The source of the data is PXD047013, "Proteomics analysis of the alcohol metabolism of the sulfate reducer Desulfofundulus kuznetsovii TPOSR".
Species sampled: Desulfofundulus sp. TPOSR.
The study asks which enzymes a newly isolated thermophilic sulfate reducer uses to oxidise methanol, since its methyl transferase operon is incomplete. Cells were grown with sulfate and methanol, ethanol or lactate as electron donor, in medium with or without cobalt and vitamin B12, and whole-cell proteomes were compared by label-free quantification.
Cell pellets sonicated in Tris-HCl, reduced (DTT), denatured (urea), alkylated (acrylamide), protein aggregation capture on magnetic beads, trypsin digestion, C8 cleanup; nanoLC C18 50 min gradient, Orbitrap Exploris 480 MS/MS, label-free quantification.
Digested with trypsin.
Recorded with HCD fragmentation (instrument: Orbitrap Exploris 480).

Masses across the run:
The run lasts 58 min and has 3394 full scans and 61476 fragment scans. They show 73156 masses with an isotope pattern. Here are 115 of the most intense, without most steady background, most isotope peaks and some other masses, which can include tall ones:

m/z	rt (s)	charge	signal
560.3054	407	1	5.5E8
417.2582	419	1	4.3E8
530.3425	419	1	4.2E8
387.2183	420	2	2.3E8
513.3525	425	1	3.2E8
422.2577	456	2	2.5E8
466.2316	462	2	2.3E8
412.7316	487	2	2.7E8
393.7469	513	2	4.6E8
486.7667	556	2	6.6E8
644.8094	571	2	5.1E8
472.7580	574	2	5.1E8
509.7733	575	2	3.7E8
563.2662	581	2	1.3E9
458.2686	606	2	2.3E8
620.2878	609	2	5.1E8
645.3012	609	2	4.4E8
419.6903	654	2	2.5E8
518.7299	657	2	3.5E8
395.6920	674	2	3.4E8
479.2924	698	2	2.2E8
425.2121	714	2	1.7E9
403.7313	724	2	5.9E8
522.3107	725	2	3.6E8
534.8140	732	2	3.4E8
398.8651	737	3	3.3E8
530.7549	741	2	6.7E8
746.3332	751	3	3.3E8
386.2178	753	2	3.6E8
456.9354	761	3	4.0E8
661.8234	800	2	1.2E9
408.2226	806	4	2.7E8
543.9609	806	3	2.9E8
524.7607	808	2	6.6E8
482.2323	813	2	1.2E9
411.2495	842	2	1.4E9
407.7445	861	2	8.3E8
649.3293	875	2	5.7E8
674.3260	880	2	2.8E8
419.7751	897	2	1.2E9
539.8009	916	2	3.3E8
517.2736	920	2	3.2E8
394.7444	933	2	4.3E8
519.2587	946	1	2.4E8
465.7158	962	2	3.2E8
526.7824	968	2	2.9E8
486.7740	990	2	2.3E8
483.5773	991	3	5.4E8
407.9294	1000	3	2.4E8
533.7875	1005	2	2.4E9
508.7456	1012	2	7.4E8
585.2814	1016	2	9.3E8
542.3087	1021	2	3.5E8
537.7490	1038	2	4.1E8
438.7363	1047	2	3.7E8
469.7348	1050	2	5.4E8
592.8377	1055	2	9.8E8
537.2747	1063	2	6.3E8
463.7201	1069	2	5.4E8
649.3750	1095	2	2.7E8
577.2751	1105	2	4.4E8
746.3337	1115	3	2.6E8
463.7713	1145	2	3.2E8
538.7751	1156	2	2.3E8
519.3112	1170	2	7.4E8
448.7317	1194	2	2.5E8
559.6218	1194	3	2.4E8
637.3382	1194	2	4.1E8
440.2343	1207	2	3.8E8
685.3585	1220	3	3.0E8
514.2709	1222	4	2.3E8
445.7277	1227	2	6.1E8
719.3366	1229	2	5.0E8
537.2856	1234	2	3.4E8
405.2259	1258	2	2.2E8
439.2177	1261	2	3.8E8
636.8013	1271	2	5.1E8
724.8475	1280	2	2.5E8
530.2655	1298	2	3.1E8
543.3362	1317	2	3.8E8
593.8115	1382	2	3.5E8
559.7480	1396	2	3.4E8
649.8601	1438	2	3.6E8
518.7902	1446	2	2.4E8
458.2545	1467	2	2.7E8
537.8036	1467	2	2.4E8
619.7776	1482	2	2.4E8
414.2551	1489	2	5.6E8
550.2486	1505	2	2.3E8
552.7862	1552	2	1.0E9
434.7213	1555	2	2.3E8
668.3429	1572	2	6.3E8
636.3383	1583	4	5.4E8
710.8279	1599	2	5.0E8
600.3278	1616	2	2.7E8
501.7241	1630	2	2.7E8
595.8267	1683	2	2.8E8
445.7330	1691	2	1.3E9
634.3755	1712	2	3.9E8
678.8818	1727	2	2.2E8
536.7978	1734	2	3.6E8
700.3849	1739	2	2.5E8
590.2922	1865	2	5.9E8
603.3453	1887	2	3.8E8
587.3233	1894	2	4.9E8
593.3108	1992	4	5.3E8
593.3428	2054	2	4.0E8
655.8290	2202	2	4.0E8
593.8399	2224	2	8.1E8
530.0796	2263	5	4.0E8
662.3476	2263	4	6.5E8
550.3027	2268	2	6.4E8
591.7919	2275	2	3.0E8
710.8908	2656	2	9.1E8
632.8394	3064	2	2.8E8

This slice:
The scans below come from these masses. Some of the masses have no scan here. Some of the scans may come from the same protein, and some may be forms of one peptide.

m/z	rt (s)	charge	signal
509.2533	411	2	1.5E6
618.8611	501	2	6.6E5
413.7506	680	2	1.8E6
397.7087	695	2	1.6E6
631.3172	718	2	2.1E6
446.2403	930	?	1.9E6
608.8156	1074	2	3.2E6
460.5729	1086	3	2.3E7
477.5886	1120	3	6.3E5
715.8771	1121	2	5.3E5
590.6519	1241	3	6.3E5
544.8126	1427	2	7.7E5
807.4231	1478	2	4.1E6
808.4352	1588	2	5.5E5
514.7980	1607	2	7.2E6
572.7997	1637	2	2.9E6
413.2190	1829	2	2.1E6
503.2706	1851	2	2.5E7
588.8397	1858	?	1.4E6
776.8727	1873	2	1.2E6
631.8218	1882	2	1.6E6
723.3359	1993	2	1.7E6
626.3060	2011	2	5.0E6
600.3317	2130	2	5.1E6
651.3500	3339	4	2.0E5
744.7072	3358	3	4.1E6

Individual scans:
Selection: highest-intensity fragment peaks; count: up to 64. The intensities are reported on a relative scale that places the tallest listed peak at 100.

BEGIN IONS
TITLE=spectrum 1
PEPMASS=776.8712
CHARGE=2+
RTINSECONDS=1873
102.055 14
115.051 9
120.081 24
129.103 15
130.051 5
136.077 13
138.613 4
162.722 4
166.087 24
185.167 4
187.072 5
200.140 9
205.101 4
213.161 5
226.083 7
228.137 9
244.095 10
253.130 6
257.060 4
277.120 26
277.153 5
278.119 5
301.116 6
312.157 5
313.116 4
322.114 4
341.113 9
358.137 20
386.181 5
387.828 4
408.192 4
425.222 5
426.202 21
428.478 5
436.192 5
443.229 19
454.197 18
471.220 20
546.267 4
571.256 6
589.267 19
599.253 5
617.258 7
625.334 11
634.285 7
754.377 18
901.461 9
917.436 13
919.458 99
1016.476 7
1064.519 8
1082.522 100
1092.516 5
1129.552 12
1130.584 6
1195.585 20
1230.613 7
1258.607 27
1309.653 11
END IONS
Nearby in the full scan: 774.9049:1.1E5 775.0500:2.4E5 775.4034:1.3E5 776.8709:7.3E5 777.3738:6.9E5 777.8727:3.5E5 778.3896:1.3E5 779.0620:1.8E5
Fragment annotation: 1082.522 (y8), 919.458 (y7), 1258.607 (b11), 277.120 (y2-H2O), 120.081 (Imm-F), 166.087 (y1), 471.220 (b5), 358.137 (b4), 1195.585 (y9), 443.229 (a5), 754.377 (internal-PREIEE), 454.197 (b5-NH3), 102.055 (Imm-E), 136.077 (Imm-Y), 1129.552 (b10), 625.334 (internal-PREIE), 1309.653 (y10), 244.095 (b3), 341.113 (b4-NH3), 228.137 (internal-NI), 200.140 (internal-NI-CO), 115.051 (b2), 1064.519 (y8-H2O), 617.258 (b6-NH3), 634.285 (b6), 1016.476 (b9), 226.083 (b3-H2O), 1230.613 (a11), 301.116 (internal-GEN), 277.153 (internal-IY), 187.072 (internal-GE), 546.267 (internal-YPRE)
Matches:
1) GGENIYPREIEEF: almost certain, 99%

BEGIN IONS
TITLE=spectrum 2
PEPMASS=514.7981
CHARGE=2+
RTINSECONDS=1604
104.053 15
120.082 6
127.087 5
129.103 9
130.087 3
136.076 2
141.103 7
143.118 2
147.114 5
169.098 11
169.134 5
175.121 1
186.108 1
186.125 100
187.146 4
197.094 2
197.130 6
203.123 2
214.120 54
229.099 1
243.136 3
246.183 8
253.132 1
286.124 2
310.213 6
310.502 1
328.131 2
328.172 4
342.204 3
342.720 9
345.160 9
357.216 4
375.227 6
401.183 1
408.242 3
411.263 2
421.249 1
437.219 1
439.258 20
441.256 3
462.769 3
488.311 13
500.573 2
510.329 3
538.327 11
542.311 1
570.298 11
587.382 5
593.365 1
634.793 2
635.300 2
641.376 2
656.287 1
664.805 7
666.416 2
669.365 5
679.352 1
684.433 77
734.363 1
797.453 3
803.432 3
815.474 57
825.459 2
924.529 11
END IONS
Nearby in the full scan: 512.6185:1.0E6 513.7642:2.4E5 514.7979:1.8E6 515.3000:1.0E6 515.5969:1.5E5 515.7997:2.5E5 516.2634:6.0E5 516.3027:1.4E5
Fragment annotation: 186.125 (a2), 684.433 (y6), 815.474 (y7), 214.120 (b2), 439.258 (internal-PVLE), 104.053 (Imm-M), 488.311 (y4), 538.327 (internal-PVLEV), 342.720 (y6++), 345.160 (b3), 129.103 (y1-H2O), 246.183 (y2), 197.130 (internal-PV), 310.213 (internal-PVL), 375.227 (y3), 147.114 (y1), 587.382 (y5), 169.134 (internal-PV-CO), 357.216 (y3-H2O), 328.172 (internal-VMP), 243.136 (internal-LE), 408.242 (y7++), 342.204 (internal-VLE), 441.256 (internal-MPVL), 130.087 (y1-NH3), 197.094 (b2-NH3), 328.131 (b3-NH3), 666.416 (y6-H2O)
Matches:
1) NVMPVLEVK: almost certain, 99%

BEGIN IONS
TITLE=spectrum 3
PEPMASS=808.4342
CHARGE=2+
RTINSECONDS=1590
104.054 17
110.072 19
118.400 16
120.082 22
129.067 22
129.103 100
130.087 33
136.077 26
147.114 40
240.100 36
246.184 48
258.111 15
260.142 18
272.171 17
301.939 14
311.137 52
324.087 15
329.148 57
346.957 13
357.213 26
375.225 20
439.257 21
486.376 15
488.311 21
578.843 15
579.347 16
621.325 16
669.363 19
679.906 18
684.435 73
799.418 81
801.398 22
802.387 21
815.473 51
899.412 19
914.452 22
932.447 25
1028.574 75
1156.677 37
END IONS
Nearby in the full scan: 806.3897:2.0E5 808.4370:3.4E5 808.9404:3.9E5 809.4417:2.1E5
Relative to scan 2, the neutral mass is about 587.27 Da heavier. The peaks in common include scan 2's y1, y2, y3, y4, y6 and y7. Moved by the same mass: that scan's b2 to 801.398 (b7 here), b3 to 932.447 (b8 here).
Fragment annotation: 129.103 (y1-H2O), 799.418 (prec-H2O++), 1028.574 (y9), 684.435 (y6), 329.148 (b3), 311.137 (b3-H2O), 815.473 (y7), 246.184 (y2), 147.114 (y1), 1156.677 (y10), 240.100 (b2-H2O), 130.087 (y1-NH3), 357.213 (y3-H2O), 932.447 (b8), 801.398 (b7), 488.311 (y4), 439.257 (internal-PVLE), 375.225 (y3), 260.142 (internal-MK), 104.054 (Imm-M), 621.325 (b11++), 579.347 (y10++ iso1), 258.111 (b2), 578.843 (y10++)
Matches:
1) EQAMKNVMPVLEVK: almost certain, 99%

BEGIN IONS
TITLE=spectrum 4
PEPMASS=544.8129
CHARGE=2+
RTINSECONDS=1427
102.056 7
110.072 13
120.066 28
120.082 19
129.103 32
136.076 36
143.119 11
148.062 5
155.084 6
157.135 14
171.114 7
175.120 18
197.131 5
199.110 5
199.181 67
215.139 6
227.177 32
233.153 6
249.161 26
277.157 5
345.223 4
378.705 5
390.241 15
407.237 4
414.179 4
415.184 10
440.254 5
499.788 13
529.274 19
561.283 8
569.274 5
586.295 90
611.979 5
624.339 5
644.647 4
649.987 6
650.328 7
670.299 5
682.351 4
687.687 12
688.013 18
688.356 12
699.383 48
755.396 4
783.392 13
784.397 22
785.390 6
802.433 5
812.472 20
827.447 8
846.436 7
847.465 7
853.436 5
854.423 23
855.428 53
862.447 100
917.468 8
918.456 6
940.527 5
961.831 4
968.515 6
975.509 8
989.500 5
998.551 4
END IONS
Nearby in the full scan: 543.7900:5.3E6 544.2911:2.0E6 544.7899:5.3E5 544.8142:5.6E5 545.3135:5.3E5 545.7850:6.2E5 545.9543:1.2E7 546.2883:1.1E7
Fragment annotation: 862.447 (y7), 586.295 (y5), 199.181 (a2), 699.383 (y6), 136.076 (Imm-Y), 227.177 (b2), 249.161 (internal-IY-CO), 529.274 (y4), 175.120 (y1), 390.241 (b3), 143.119 (internal-IG-CO), 171.114 (internal-IG), 102.056 (Imm-E), 155.084 (internal-GP), 277.157 (internal-IY), 569.274 (y5-NH3), 682.351 (y6-NH3)
Matches:
1) LIYIGPQER: almost certain, 99%

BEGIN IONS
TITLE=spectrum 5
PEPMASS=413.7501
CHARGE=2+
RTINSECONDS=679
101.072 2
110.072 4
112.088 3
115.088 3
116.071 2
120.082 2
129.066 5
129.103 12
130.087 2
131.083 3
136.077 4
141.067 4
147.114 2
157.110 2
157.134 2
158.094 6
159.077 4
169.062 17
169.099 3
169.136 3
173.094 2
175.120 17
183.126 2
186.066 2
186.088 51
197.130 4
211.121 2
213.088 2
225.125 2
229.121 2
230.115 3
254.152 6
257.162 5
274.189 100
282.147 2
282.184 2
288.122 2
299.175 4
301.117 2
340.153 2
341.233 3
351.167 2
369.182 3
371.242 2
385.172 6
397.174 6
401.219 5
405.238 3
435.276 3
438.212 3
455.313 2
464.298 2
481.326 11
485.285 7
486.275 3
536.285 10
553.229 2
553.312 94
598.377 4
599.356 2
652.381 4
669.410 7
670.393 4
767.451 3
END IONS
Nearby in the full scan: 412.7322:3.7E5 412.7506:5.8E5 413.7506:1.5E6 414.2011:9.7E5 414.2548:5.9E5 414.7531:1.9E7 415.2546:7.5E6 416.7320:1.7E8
Fragment annotation: 274.189 (y2), 553.312 (b5), 175.120 (y1), 536.285 (b5-NH3), 158.094 (y1-NH3), 257.162 (y2-NH3), 670.393 (y6), 652.381 (b6), 341.233 (b3), 405.238 (prec-NH3++), 112.088 (Imm-R-NH3), 157.110 (y1-H2O), 213.088 (internal-PD), 211.121 (b2-NH3), 599.356 (y5), 282.184 (internal-ALP)
Matches:
1) RALPDVR: almost certain, 98%

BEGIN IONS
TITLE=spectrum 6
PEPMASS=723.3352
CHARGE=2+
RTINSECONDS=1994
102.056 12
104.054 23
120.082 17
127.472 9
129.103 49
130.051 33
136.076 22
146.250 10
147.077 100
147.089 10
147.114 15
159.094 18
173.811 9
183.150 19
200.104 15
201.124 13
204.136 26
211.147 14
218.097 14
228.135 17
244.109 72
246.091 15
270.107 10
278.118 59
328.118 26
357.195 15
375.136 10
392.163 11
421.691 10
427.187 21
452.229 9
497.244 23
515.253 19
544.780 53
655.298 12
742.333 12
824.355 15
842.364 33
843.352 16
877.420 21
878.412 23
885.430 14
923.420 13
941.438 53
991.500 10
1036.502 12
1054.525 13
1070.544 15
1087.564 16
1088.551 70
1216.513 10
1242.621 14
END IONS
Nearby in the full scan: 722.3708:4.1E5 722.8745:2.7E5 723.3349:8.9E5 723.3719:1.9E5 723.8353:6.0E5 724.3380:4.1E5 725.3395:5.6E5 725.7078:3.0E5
Fragment annotation: 147.077 (y1), 278.118 (y2), 941.438 (b9), 842.364 (b8), 130.051 (y1-NH3), 328.118 (internal-DPD), 104.054 (Imm-M), 497.244 (b5-H2O), 427.187 (internal-PDDV), 515.253 (b5), 824.355 (b8-H2O), 200.104 (b2), 1054.525 (b10), 923.420 (b9-H2O), 1036.502 (b10-H2O), 392.163 (y3), 375.136 (y3-NH3), 270.107 (b3-NH3)
Matches:
1) QASLDPDDVINMQ: almost certain, 99%

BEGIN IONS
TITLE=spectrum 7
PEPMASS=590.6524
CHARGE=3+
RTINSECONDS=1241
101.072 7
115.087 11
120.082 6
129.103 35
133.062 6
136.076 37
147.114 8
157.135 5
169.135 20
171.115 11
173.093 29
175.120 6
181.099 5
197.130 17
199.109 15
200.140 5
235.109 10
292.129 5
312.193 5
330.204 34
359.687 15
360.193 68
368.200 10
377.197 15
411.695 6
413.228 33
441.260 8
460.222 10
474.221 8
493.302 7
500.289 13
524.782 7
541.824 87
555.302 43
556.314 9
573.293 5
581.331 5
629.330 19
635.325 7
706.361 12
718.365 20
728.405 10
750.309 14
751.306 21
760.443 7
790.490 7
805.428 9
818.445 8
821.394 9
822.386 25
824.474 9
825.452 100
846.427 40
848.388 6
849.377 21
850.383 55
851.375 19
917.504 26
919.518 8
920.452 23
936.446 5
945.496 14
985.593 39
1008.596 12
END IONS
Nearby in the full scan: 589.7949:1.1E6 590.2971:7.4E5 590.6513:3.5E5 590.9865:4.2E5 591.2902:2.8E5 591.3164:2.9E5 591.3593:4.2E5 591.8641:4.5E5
Fragment annotation: 825.452 (y7), 555.302 (b6), 846.427 (b8), 136.076 (Imm-Y), 413.228 (y7++), 917.504 (a9), 718.365 (b7), 629.330 (y5), 359.687 (b7++), 945.496 (b9), 500.289 (y4), 728.405 (y6), 441.260 (b5), 101.072 (Imm-Q), 120.082 (b2-NH3++)
Matches:
1) RVGGANYQVPVEVRPE: almost certain, 99%

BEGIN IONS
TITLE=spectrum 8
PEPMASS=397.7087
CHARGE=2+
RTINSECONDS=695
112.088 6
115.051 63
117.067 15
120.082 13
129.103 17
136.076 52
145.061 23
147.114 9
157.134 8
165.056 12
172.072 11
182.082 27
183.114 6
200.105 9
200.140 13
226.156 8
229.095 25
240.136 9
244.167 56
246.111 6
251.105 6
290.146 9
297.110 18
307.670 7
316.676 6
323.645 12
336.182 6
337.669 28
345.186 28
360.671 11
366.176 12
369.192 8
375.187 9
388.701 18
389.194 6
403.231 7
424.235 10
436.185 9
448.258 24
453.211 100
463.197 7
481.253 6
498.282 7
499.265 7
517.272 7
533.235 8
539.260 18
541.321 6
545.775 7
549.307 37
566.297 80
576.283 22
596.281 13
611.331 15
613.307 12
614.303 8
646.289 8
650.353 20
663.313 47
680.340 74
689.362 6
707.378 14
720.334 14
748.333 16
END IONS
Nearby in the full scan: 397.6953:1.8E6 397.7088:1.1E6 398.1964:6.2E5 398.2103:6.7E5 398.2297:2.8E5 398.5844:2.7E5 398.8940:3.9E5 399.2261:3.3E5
Fragment annotation: 244.167 (y2), 549.307 (y5), 345.186 (y7-H2O++), 448.258 (y4), 145.061 (b2), 650.353 (y6), 388.701 (prec-H2O++), 129.103 (y1-H2O), 117.067 (a2), 707.378 (y7), 120.082 (Imm-F), 147.114 (y1), 533.235 (b6-H2O), 226.156 (y2-H2O), 316.676 (y6-H2O++), 389.194 (prec-NH3++), 689.362 (y7-H2O), 246.111 (b3)
Matches:
1) SGTTGFPK: almost certain, 99%

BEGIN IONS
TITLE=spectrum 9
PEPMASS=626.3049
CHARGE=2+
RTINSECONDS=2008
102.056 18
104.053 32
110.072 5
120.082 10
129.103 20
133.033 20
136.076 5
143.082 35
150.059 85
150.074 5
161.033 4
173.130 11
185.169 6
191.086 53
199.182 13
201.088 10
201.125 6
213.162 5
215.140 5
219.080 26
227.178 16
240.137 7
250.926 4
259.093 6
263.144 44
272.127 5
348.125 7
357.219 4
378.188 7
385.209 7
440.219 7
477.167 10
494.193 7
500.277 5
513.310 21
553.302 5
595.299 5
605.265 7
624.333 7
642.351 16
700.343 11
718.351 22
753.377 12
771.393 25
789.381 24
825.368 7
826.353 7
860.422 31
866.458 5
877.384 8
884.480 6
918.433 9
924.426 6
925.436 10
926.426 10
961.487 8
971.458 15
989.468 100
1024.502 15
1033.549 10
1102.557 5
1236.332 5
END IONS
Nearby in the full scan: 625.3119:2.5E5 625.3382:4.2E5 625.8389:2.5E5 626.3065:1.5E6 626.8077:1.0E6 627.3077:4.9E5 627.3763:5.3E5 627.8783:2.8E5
Fragment annotation: 989.468 (b9), 150.059 (y1), 191.086 (a2), 263.144 (y2), 143.082 (internal-AA), 104.053 (Imm-M), 860.422 (b8), 219.080 (b2), 789.381 (b7), 718.351 (b6), 102.056 (Imm-E), 971.458 (b9-H2O), 700.343 (b6-H2O), 477.167 (b4), 201.088 (internal-AE), 348.125 (b3), 385.209 (internal-LAAE), 605.265 (b5), 259.093 (internal-EE), 1102.557 (b10), 272.127 (internal-AAE), 500.277 (internal-EEKL)
Matches:
1) SMEEKLAAEIM: almost certain, 99%

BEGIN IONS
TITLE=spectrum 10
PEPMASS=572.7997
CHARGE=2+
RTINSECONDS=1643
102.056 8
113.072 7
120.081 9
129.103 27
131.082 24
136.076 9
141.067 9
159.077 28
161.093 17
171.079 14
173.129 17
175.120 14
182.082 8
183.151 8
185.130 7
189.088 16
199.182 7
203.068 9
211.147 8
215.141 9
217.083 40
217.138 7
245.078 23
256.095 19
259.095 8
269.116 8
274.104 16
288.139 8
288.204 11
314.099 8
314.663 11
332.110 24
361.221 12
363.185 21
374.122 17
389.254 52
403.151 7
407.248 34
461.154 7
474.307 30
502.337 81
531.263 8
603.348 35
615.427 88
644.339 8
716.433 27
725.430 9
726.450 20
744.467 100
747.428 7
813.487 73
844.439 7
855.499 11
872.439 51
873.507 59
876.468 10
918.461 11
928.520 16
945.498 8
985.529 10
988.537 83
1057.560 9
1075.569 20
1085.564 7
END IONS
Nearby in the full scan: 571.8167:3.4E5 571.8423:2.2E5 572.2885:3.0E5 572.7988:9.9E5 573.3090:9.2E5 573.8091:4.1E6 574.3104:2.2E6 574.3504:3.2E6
Fragment annotation: 813.487 (y7), 217.083 (b2), 603.348 (y5), 407.248 (y7++), 474.307 (y4), 716.433 (y6), 332.110 (b3), 189.088 (a2), 928.520 (y8), 361.221 (y3), 102.056 (Imm-E), 314.099 (b3-H2O)
Matches:
1) TDDPLEIRVS: almost certain, 99%

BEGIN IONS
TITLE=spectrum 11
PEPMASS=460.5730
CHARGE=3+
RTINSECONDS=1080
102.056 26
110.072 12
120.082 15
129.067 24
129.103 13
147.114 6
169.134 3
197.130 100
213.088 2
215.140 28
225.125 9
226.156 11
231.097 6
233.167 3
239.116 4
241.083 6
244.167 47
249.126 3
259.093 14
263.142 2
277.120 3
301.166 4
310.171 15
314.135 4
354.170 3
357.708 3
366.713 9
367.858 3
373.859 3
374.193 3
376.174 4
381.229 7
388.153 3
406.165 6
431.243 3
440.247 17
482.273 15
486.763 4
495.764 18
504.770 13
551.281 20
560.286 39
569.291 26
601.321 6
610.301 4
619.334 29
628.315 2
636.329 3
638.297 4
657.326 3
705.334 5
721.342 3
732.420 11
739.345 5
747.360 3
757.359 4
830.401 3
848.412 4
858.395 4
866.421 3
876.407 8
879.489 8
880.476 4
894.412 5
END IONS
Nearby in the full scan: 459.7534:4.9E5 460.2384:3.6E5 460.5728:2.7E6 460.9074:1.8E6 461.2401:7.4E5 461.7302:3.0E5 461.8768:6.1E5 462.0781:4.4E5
Fragment annotation: 244.167 (y2), 560.286 (y9-H2O++), 619.334 (y5), 215.140 (a2), 102.056 (a1), 569.291 (y9++), 495.764 (y8-H2O++), 440.247 (y7++), 120.082 (Imm-F), 482.273 (y4), 310.171 (y5++), 259.093 (internal-EE), 129.103 (y1-H2O), 504.770 (y8++), 110.072 (Imm-H), 226.156 (y2-H2O), 732.420 (y6), 225.125 (b2-H2O), 366.713 (y6++), 879.489 (y7), 381.229 (y3), 147.114 (y1), 601.321 (y5-H2O), 231.097 (internal-EE-CO), 241.083 (internal-EE-H2O), 406.165 (internal-EEF), 239.116 (internal-HT), 301.166 (y5-H2O++), 376.174 (internal-HTH), 388.153 (internal-EEF-H2O), 249.126 (internal-EF-CO), 277.120 (internal-EF), 357.708 (y6-H2O++), 354.170 (b3-H2O), 431.243 (y7-H2O++)
Matches:
1) EIEEFLHTHPK: almost certain, 99%

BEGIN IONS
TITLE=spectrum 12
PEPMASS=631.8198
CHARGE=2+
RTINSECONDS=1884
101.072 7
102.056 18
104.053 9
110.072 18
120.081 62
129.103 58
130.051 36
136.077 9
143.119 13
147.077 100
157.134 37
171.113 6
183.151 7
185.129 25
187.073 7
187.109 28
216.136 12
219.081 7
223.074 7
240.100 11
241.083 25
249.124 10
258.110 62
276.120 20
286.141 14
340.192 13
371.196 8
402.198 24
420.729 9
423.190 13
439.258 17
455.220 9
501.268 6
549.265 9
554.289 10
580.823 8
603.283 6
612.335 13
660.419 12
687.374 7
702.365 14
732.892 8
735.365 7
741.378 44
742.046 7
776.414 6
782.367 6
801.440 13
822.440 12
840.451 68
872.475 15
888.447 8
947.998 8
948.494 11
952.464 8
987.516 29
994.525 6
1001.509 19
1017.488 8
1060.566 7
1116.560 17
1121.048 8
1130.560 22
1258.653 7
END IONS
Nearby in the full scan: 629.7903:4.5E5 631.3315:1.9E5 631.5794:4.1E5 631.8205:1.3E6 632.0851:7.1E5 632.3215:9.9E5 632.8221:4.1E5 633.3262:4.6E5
Fragment annotation: 147.077 (y1), 840.451 (b8), 120.081 (Imm-F), 258.110 (y2-H2O), 741.378 (b7), 130.051 (y1-NH3), 987.516 (b9), 402.198 (b4), 276.120 (y2), 102.056 (Imm-E), 1116.560 (b10), 439.258 (internal-PLEV), 612.335 (b6), 423.190 (y3), 822.440 (b8-H2O), 420.729 (b8++), 371.196 (b7++), 101.072 (Imm-Q)
Matches:
1) TGKDPLEVFEQ: almost certain, 99%

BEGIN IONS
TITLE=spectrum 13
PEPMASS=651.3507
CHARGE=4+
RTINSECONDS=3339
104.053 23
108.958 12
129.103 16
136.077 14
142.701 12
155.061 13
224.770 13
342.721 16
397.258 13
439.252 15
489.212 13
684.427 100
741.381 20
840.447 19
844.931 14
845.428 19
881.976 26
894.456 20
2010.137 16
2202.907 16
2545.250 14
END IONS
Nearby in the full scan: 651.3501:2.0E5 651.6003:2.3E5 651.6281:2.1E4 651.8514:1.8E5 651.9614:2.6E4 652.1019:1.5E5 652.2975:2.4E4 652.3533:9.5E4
Fragment annotation: 684.427 (y6), 881.976 (y15++), 104.053 (Imm-M), 894.456 (b16++), 741.381 (b7), 845.428 (b15++ iso1), 840.447 (b8), 129.103 (y1-H2O), 342.721 (y6++), 844.931 (b15++)
Matches:
1) TGKDPLEVFEQAMKNVMPVLEVK: about even, 60%

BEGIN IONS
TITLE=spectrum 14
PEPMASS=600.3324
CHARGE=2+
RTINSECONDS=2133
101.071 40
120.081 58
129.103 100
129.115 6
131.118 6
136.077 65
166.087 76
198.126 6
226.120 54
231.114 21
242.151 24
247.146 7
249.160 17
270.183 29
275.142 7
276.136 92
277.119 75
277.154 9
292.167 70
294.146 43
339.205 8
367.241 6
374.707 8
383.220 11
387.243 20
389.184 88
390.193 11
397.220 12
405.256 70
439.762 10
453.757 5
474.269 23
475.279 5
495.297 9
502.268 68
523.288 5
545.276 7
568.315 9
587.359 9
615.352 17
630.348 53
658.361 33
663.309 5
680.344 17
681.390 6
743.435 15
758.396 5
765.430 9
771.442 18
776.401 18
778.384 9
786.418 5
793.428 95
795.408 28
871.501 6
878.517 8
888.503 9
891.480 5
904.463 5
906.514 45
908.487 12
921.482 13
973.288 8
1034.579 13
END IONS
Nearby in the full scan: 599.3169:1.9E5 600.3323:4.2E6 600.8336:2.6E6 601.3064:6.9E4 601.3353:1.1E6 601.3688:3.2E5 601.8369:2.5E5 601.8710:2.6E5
Fragment annotation: 793.428 (b6), 276.136 (y2-H2O), 389.184 (internal-PQY), 166.087 (y1), 277.119 (y2-NH3), 292.167 (b2), 405.256 (b3), 502.268 (internal-IPQY), 136.077 (Imm-Y), 120.081 (Imm-F), 226.120 (internal-PQ), 906.514 (b7), 294.146 (y2), 101.071 (Imm-Q), 795.408 (y6), 242.151 (internal-IQ), 387.243 (b3-H2O), 776.401 (b6-NH3), 249.160 (internal-YI-CO), 1034.579 (b8), 397.220 (b6++), 908.487 (y7), 765.430 (a6), 888.503 (b7-H2O), 778.384 (y6-NH3), 277.154 (internal-YI), 878.517 (a7), 339.205 (internal-IPQ), 275.142 (b2-NH3), 198.126 (internal-PQ-CO), 453.757 (b7++)
Matches:
1) YKIPQYIQF: almost certain, 98%

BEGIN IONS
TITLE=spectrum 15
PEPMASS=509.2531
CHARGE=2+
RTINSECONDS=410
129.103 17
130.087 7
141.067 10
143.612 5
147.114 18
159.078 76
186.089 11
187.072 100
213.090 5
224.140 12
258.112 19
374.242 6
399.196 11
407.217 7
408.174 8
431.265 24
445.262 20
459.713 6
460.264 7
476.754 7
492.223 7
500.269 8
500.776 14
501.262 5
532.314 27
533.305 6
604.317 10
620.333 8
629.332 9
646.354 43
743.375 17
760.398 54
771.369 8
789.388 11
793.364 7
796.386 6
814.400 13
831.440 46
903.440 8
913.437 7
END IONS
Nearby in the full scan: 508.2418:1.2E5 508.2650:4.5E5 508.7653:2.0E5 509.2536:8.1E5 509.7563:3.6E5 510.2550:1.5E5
Fragment annotation: 187.072 (b2), 159.078 (a2), 760.398 (y8), 831.440 (y9), 646.354 (y7), 532.314 (y6), 431.265 (y5), 258.112 (b3), 147.114 (y1), 743.375 (y8-NH3), 129.103 (y1-H2O), 814.400 (y9-NH3), 186.089 (internal-AN), 629.332 (y7-NH3), 407.217 (y9-H2O++), 130.087 (y1-NH3), 374.242 (y4)
Matches:
1) DAANNTGGAVK: almost certain, 99%

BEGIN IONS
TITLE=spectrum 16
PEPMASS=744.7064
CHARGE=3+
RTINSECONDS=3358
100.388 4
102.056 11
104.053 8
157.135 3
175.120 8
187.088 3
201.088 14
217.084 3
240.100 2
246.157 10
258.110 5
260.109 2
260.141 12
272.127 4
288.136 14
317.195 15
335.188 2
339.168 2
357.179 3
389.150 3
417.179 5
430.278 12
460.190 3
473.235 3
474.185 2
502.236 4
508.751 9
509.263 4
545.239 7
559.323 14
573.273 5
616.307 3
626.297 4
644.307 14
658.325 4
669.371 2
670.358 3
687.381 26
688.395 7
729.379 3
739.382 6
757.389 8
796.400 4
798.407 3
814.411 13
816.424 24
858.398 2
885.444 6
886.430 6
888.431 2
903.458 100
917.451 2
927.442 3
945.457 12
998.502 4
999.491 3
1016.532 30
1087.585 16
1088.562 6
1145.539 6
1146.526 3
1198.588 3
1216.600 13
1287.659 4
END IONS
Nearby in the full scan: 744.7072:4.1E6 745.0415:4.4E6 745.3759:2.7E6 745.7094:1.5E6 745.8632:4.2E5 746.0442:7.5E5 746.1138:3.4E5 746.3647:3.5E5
Fragment annotation: 903.458 (y8), 1016.532 (y9), 687.381 (y6), 816.424 (y7), 1087.585 (y10), 317.195 (y3), 559.323 (y5), 644.307 (b5), 288.136 (b2), 201.088 (internal-AE), 814.411 (b7), 945.457 (b8), 260.141 (a2), 430.278 (y4), 102.056 (Imm-E), 246.157 (y2), 104.053 (Imm-M), 175.120 (y1), 757.389 (b6), 545.239 (b4), 1145.539 (b10), 885.444 (y8-H2O), 886.430 (y8-NH3), 739.382 (b6-H2O), 258.110 (internal-EQ), 417.179 (b3), 626.297 (b5-H2O), 796.400 (b7-H2O), 1287.659 (y12), 272.127 (internal-AEA), 798.407 (y7-H2O), 670.358 (y6-NH3), 217.084 (internal-SE), 389.150 (internal-GMAE), 927.442 (b8-H2O), 357.179 (internal-EQV), 474.185 (internal-SEQE), 339.168 (internal-EQV-H2O), 335.188 (y6-H2O++), 260.109 (internal-GMA), 240.100 (internal-EQ-H2O), 669.371 (y6-H2O)
Matches:
1) TWEQVLGMAEAISEQELAAR: almost certain, 99%

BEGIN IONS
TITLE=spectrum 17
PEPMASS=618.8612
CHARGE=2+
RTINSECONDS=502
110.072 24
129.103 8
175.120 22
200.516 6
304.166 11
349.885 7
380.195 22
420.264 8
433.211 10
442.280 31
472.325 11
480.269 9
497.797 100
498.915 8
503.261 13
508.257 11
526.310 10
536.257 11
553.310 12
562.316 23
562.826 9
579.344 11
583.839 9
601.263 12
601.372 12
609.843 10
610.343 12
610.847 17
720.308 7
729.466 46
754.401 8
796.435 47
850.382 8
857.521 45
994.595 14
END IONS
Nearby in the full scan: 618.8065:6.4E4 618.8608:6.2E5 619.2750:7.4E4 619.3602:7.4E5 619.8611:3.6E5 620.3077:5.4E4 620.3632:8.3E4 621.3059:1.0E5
Fragment annotation: 497.797 (y8++), 729.466 (y6), 857.521 (y7), 110.072 (Imm-H), 562.316 (y9++), 380.195 (b3), 175.120 (y1), 610.847 (prec-NH3++ iso1), 994.595 (y8), 553.310 (y9-H2O++), 601.372 (y5), 610.343 (prec-NH3++), 508.257 (b4), 472.325 (y4), 420.264 (y7-H2O++)
Matches:
1) LEHQKEVVVR: almost certain, 99%

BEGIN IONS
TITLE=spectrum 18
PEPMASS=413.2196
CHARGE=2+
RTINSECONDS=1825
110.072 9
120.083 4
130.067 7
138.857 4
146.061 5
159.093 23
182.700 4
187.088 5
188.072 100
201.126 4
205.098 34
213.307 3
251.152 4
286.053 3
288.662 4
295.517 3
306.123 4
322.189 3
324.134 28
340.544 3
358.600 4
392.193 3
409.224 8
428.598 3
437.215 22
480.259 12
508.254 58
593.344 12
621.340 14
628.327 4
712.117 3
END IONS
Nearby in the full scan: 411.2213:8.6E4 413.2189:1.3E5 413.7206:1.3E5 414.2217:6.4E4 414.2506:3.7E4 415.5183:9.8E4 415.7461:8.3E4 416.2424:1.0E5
Fragment annotation: 508.254 (b5), 205.098 (y1), 324.134 (b3), 159.093 (Imm-W), 437.215 (b4), 621.340 (b6), 480.259 (a5), 593.344 (a6), 110.072 (Imm-H), 409.224 (a4), 187.088 (y1-H2O), 306.123 (b3-H2O), 251.152 (internal-HI), 322.189 (internal-HIA)
Matches:
1) GEHIALW: highly likely, 95%

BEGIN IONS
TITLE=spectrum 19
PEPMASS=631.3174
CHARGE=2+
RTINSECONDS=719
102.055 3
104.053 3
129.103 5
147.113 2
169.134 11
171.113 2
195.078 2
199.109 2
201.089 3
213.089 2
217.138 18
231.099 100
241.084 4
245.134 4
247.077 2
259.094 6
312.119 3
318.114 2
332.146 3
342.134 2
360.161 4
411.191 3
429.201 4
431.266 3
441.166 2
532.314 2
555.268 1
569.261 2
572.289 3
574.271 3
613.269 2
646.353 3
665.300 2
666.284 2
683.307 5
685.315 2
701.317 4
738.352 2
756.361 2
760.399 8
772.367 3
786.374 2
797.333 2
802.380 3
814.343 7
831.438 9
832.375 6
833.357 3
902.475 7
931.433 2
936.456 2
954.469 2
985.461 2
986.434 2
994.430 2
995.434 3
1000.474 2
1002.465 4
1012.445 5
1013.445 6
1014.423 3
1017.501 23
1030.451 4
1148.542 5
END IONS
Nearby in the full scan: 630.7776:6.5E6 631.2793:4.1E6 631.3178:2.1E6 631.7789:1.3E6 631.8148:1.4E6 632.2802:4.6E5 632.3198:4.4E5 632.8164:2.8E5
Compared with scan 15, this peptide measures about 244.13 Da heavier. Recurring here: that scan's y1, y5, y6, y7, y8 and y9.
Fragment annotation: 1017.501 (y11), 217.138 (a2), 831.438 (y9), 760.399 (y8), 902.475 (y10), 814.343 (b8-NH3), 129.103 (y1-H2O), 1148.542 (y12), 360.161 (b3), 245.134 (b2), 646.353 (y7), 104.053 (Imm-M), 431.266 (y5), 147.113 (y1), 318.114 (internal-MDA), 532.314 (y6), 1000.474 (y11-NH3)
Matches:
1) IMDAANNTGGAVK: almost certain, 99%

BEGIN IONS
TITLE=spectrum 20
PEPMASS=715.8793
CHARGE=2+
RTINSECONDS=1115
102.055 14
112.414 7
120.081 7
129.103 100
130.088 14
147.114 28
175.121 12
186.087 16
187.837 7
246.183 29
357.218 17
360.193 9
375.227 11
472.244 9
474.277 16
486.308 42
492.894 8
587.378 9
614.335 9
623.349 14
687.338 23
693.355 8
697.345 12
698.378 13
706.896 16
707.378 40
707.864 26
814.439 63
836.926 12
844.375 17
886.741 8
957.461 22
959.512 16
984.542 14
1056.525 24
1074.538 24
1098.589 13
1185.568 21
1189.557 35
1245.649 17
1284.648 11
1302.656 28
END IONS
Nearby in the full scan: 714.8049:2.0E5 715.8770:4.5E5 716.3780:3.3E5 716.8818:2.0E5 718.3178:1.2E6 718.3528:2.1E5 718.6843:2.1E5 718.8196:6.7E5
Fragment annotation: 129.103 (y1-H2O), 1189.557 (y10), 246.183 (y2), 147.114 (y1), 1302.656 (y11), 1056.525 (b9), 1074.538 (y9), 957.461 (b8), 1185.568 (b10), 844.375 (b7), 357.218 (b3), 959.512 (y8), 130.088 (y1-NH3), 102.055 (Imm-E), 375.227 (y3), 1284.648 (b11), 587.378 (y5), 472.244 (b4)
Matches:
1) KLDDQDELVEVK: almost certain, 99%

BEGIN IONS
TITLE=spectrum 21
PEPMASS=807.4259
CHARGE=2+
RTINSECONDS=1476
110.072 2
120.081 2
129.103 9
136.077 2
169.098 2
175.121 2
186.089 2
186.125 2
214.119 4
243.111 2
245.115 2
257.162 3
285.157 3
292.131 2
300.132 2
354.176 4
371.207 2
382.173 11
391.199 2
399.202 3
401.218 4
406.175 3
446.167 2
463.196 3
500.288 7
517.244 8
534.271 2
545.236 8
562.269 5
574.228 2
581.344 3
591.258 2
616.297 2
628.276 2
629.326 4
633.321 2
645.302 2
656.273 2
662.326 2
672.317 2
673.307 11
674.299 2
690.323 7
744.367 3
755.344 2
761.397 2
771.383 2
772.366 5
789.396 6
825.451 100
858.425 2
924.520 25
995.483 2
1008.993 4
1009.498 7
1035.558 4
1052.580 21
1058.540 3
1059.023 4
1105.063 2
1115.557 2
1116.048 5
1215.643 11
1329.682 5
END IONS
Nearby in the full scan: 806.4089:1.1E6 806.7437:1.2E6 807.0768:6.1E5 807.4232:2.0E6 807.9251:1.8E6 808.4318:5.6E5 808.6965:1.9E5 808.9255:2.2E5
Against scan 7, this peptide measures about 156.10 Da lighter. The peaks in common include that scan's y4, y5 and y7. Moved by the same mass: that scan's b5 to 285.157 (b4 here), b6 to 399.202 (b5 here), b7 to 562.269 (b6 here), b8 to 690.323 (b7 here), b9 to 789.396 (b8 here).
Fragment annotation: 825.451 (y7), 924.520 (y8), 1052.580 (y9), 1215.643 (y10), 673.307 (b7-NH3), 382.173 (b5-NH3), 129.103 (a2), 545.236 (b6-NH3), 500.288 (y4), 690.323 (b7), 789.396 (b8), 772.366 (b8-NH3), 1329.682 (y11), 562.269 (b6), 1035.558 (y9-NH3), 214.119 (b3), 629.326 (y5), 401.218 (y3), 399.202 (b5), 406.175 (internal-NYQ), 257.162 (a4), 581.344 (internal-PVEVR), 285.157 (b4), 136.077 (Imm-Y), 672.317 (b7-H2O), 186.125 (a3), 771.383 (b8-H2O), 186.089 (internal-AN), 292.131 (internal-YQ), 300.132 (internal-GGAN), 534.271 (a6), 371.207 (a5), 243.111 (internal-GAN), 391.199 (internal-YQV), 245.115 (y2), 761.397 (a8), 662.326 (a7)
Matches:
1) VGGANYQVPVEVRPE: almost certain, 99%

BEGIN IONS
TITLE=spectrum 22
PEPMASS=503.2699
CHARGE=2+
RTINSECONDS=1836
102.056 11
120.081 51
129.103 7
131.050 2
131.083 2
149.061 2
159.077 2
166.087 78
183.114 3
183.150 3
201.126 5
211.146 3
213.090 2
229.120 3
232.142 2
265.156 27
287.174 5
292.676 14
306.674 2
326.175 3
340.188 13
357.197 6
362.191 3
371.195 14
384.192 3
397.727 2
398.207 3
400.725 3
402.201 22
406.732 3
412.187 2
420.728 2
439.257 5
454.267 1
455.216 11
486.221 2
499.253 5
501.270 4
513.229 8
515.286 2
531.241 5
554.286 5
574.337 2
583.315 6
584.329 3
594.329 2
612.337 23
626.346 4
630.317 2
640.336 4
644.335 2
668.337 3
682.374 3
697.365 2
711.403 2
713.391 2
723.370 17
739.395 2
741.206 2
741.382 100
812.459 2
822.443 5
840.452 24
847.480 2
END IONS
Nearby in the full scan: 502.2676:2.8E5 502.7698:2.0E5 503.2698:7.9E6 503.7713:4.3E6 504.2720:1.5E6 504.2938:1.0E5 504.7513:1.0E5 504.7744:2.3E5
Against scan 12, the neutral mass is about 257.10 Da lighter. Shared peaks include scan 12's b4, b6, b7, b7++, b8 and b8++. Moved by the same mass: scan 12's y3 to 166.087 (y1 here).
Fragment annotation: 741.382 (b7), 166.087 (y1), 120.081 (Imm-F), 265.156 (y2), 840.452 (b8), 612.337 (b6), 402.201 (b4), 723.370 (b7-H2O), 371.195 (b7++), 340.188 (internal-PLE), 102.056 (Imm-E), 455.216 (internal-DPLE), 439.257 (internal-PLEV), 499.253 (b5), 287.174 (b3), 201.126 (internal-EV-CO), 822.443 (b8-H2O), 326.175 (internal-DPL), 384.192 (b4-H2O), 229.120 (internal-EV), 211.146 (internal-PL), 398.207 (internal-GKDP), 183.150 (internal-PL-CO), 362.191 (b7-H2O++), 131.083 (a2), 594.329 (b6-H2O), 159.077 (b2), 713.391 (a7), 306.674 (b6++), 213.090 (internal-DP), 812.459 (a8), 420.728 (b8++), 454.267 (internal-KDPL)
Matches:
1) TGKDPLEVF: almost certain, 99%

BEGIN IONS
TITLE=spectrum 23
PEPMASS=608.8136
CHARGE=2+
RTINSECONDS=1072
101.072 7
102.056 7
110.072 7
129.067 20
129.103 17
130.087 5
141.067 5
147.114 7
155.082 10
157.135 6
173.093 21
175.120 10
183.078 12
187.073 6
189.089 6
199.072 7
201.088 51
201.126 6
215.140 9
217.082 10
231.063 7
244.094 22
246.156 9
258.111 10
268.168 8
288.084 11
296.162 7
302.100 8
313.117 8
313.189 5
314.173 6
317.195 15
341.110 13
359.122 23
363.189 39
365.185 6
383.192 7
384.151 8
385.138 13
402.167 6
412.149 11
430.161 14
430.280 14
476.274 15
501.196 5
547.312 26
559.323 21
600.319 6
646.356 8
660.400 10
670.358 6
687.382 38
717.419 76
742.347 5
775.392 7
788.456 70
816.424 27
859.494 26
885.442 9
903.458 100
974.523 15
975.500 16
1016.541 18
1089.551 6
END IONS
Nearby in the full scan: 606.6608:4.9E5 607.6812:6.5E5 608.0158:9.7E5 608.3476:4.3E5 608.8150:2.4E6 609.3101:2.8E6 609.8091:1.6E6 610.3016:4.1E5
Against scan 16, this peptide measures about 1015.48 Da lighter. The peaks in common include that scan's y2, y3, y4, y5, y6, y7, y8 and y9.
Fragment annotation: 903.458 (y8), 201.088 (b2), 687.382 (y6), 816.424 (y7), 559.323 (y5), 173.093 (a2), 1016.541 (y9), 317.195 (y3), 430.280 (y4), 183.078 (b2-H2O), 175.120 (y1), 246.156 (y2), 885.442 (y8-H2O), 102.056 (a1), 383.192 (b4-H2O), 101.072 (Imm-Q), 296.162 (b3-H2O), 670.358 (y6-NH3), 314.173 (b3)
Matches:
1) EAISEQELAAR: almost certain, 99%

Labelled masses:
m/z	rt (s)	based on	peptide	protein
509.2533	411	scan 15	DAANNTGGAVK	rpsG
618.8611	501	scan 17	LEHQKEVVVR	gyrA
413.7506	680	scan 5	RALPDVR	gyrA
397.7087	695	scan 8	SGTTGFPK	Fatty-acyl-CoA synthase (A0A1M6FGX7)
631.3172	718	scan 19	IMDAANNTGGAVK	rpsG
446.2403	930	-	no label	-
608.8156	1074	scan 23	EAISEQELAAR	Fatty-acyl-CoA synthase (A0A1M6FGX7)
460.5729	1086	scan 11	EIEEFLHTHPK	Fatty-acyl-CoA synthase (A0A1M6FGX7)
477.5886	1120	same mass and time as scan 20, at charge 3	KLDDQDELVEVK	gyrA
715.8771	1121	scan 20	KLDDQDELVEVK	gyrA
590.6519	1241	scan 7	RVGGANYQVPVEVRPE	rpsG
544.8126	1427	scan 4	LIYIGPQER	gyrA
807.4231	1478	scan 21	VGGANYQVPVEVRPE	rpsG
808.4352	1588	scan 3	EQAMKNVMPVLEVK	rpsG
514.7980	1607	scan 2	NVMPVLEVK	rpsG
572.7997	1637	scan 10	TDDPLEIRVS	Fatty-acyl-CoA synthase (A0A1M6FGX7)
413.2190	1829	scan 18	GEHIALW	Fatty-acyl-CoA synthase (A0A1M6FGX7)
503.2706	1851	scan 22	TGKDPLEVF	rpsG
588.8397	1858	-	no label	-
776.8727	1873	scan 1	GGENIYPREIEEF	Fatty-acyl-CoA synthase (A0A1M6FGX7)
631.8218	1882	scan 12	TGKDPLEVFEQ	rpsG
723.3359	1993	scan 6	QASLDPDDVINMQ	Fatty-acyl-CoA synthase (A0A1M6FGX7)
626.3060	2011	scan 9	SMEEKLAAEIM	rpsG
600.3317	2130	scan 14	YKIPQYIQF	Fatty-acyl-CoA synthase (A0A1M6FGX7)
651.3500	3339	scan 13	TGKDPLEVFEQAMKNVMPVLEVK (uncertain)	rpsG, if the peptide is right
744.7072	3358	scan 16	TWEQVLGMAEAISEQELAAR	Fatty-acyl-CoA synthase (A0A1M6FGX7)

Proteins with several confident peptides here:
- Scans 1, 6, 8, 10, 11, 14, 16, 18 and 23: 9 peptides of Fatty-acyl-CoA synthase (SAMN02745219_01463, A0A1M6FGX7, Desulfofundulus thermosubterraneus). These scans cover residues 59-65, 164-196, 199-206, 352-361, 446-464 and 510-518 of its 554 residues.
- Scans 2, 3, 7, 9, 12, 15, 19, 21 and 22: 9 peptides of Small ribosomal subunit protein uS7 (rpsG, A0A1M6LYQ8, Desulfofundulus thermosubterraneus). These scans cover residues 54-76, 79-94 and 115-136 of its 156 residues. Scan 13 may belong here too.
- Scans 4, 5, 17 and 20: 4 peptides of DNA gyrase subunit A (gyrA, A0A1M6D0Y0, Desulfofundulus thermosubterraneus). These scans cover residues 33-39, 355-364, 588-596 and 641-652 of its 809 residues.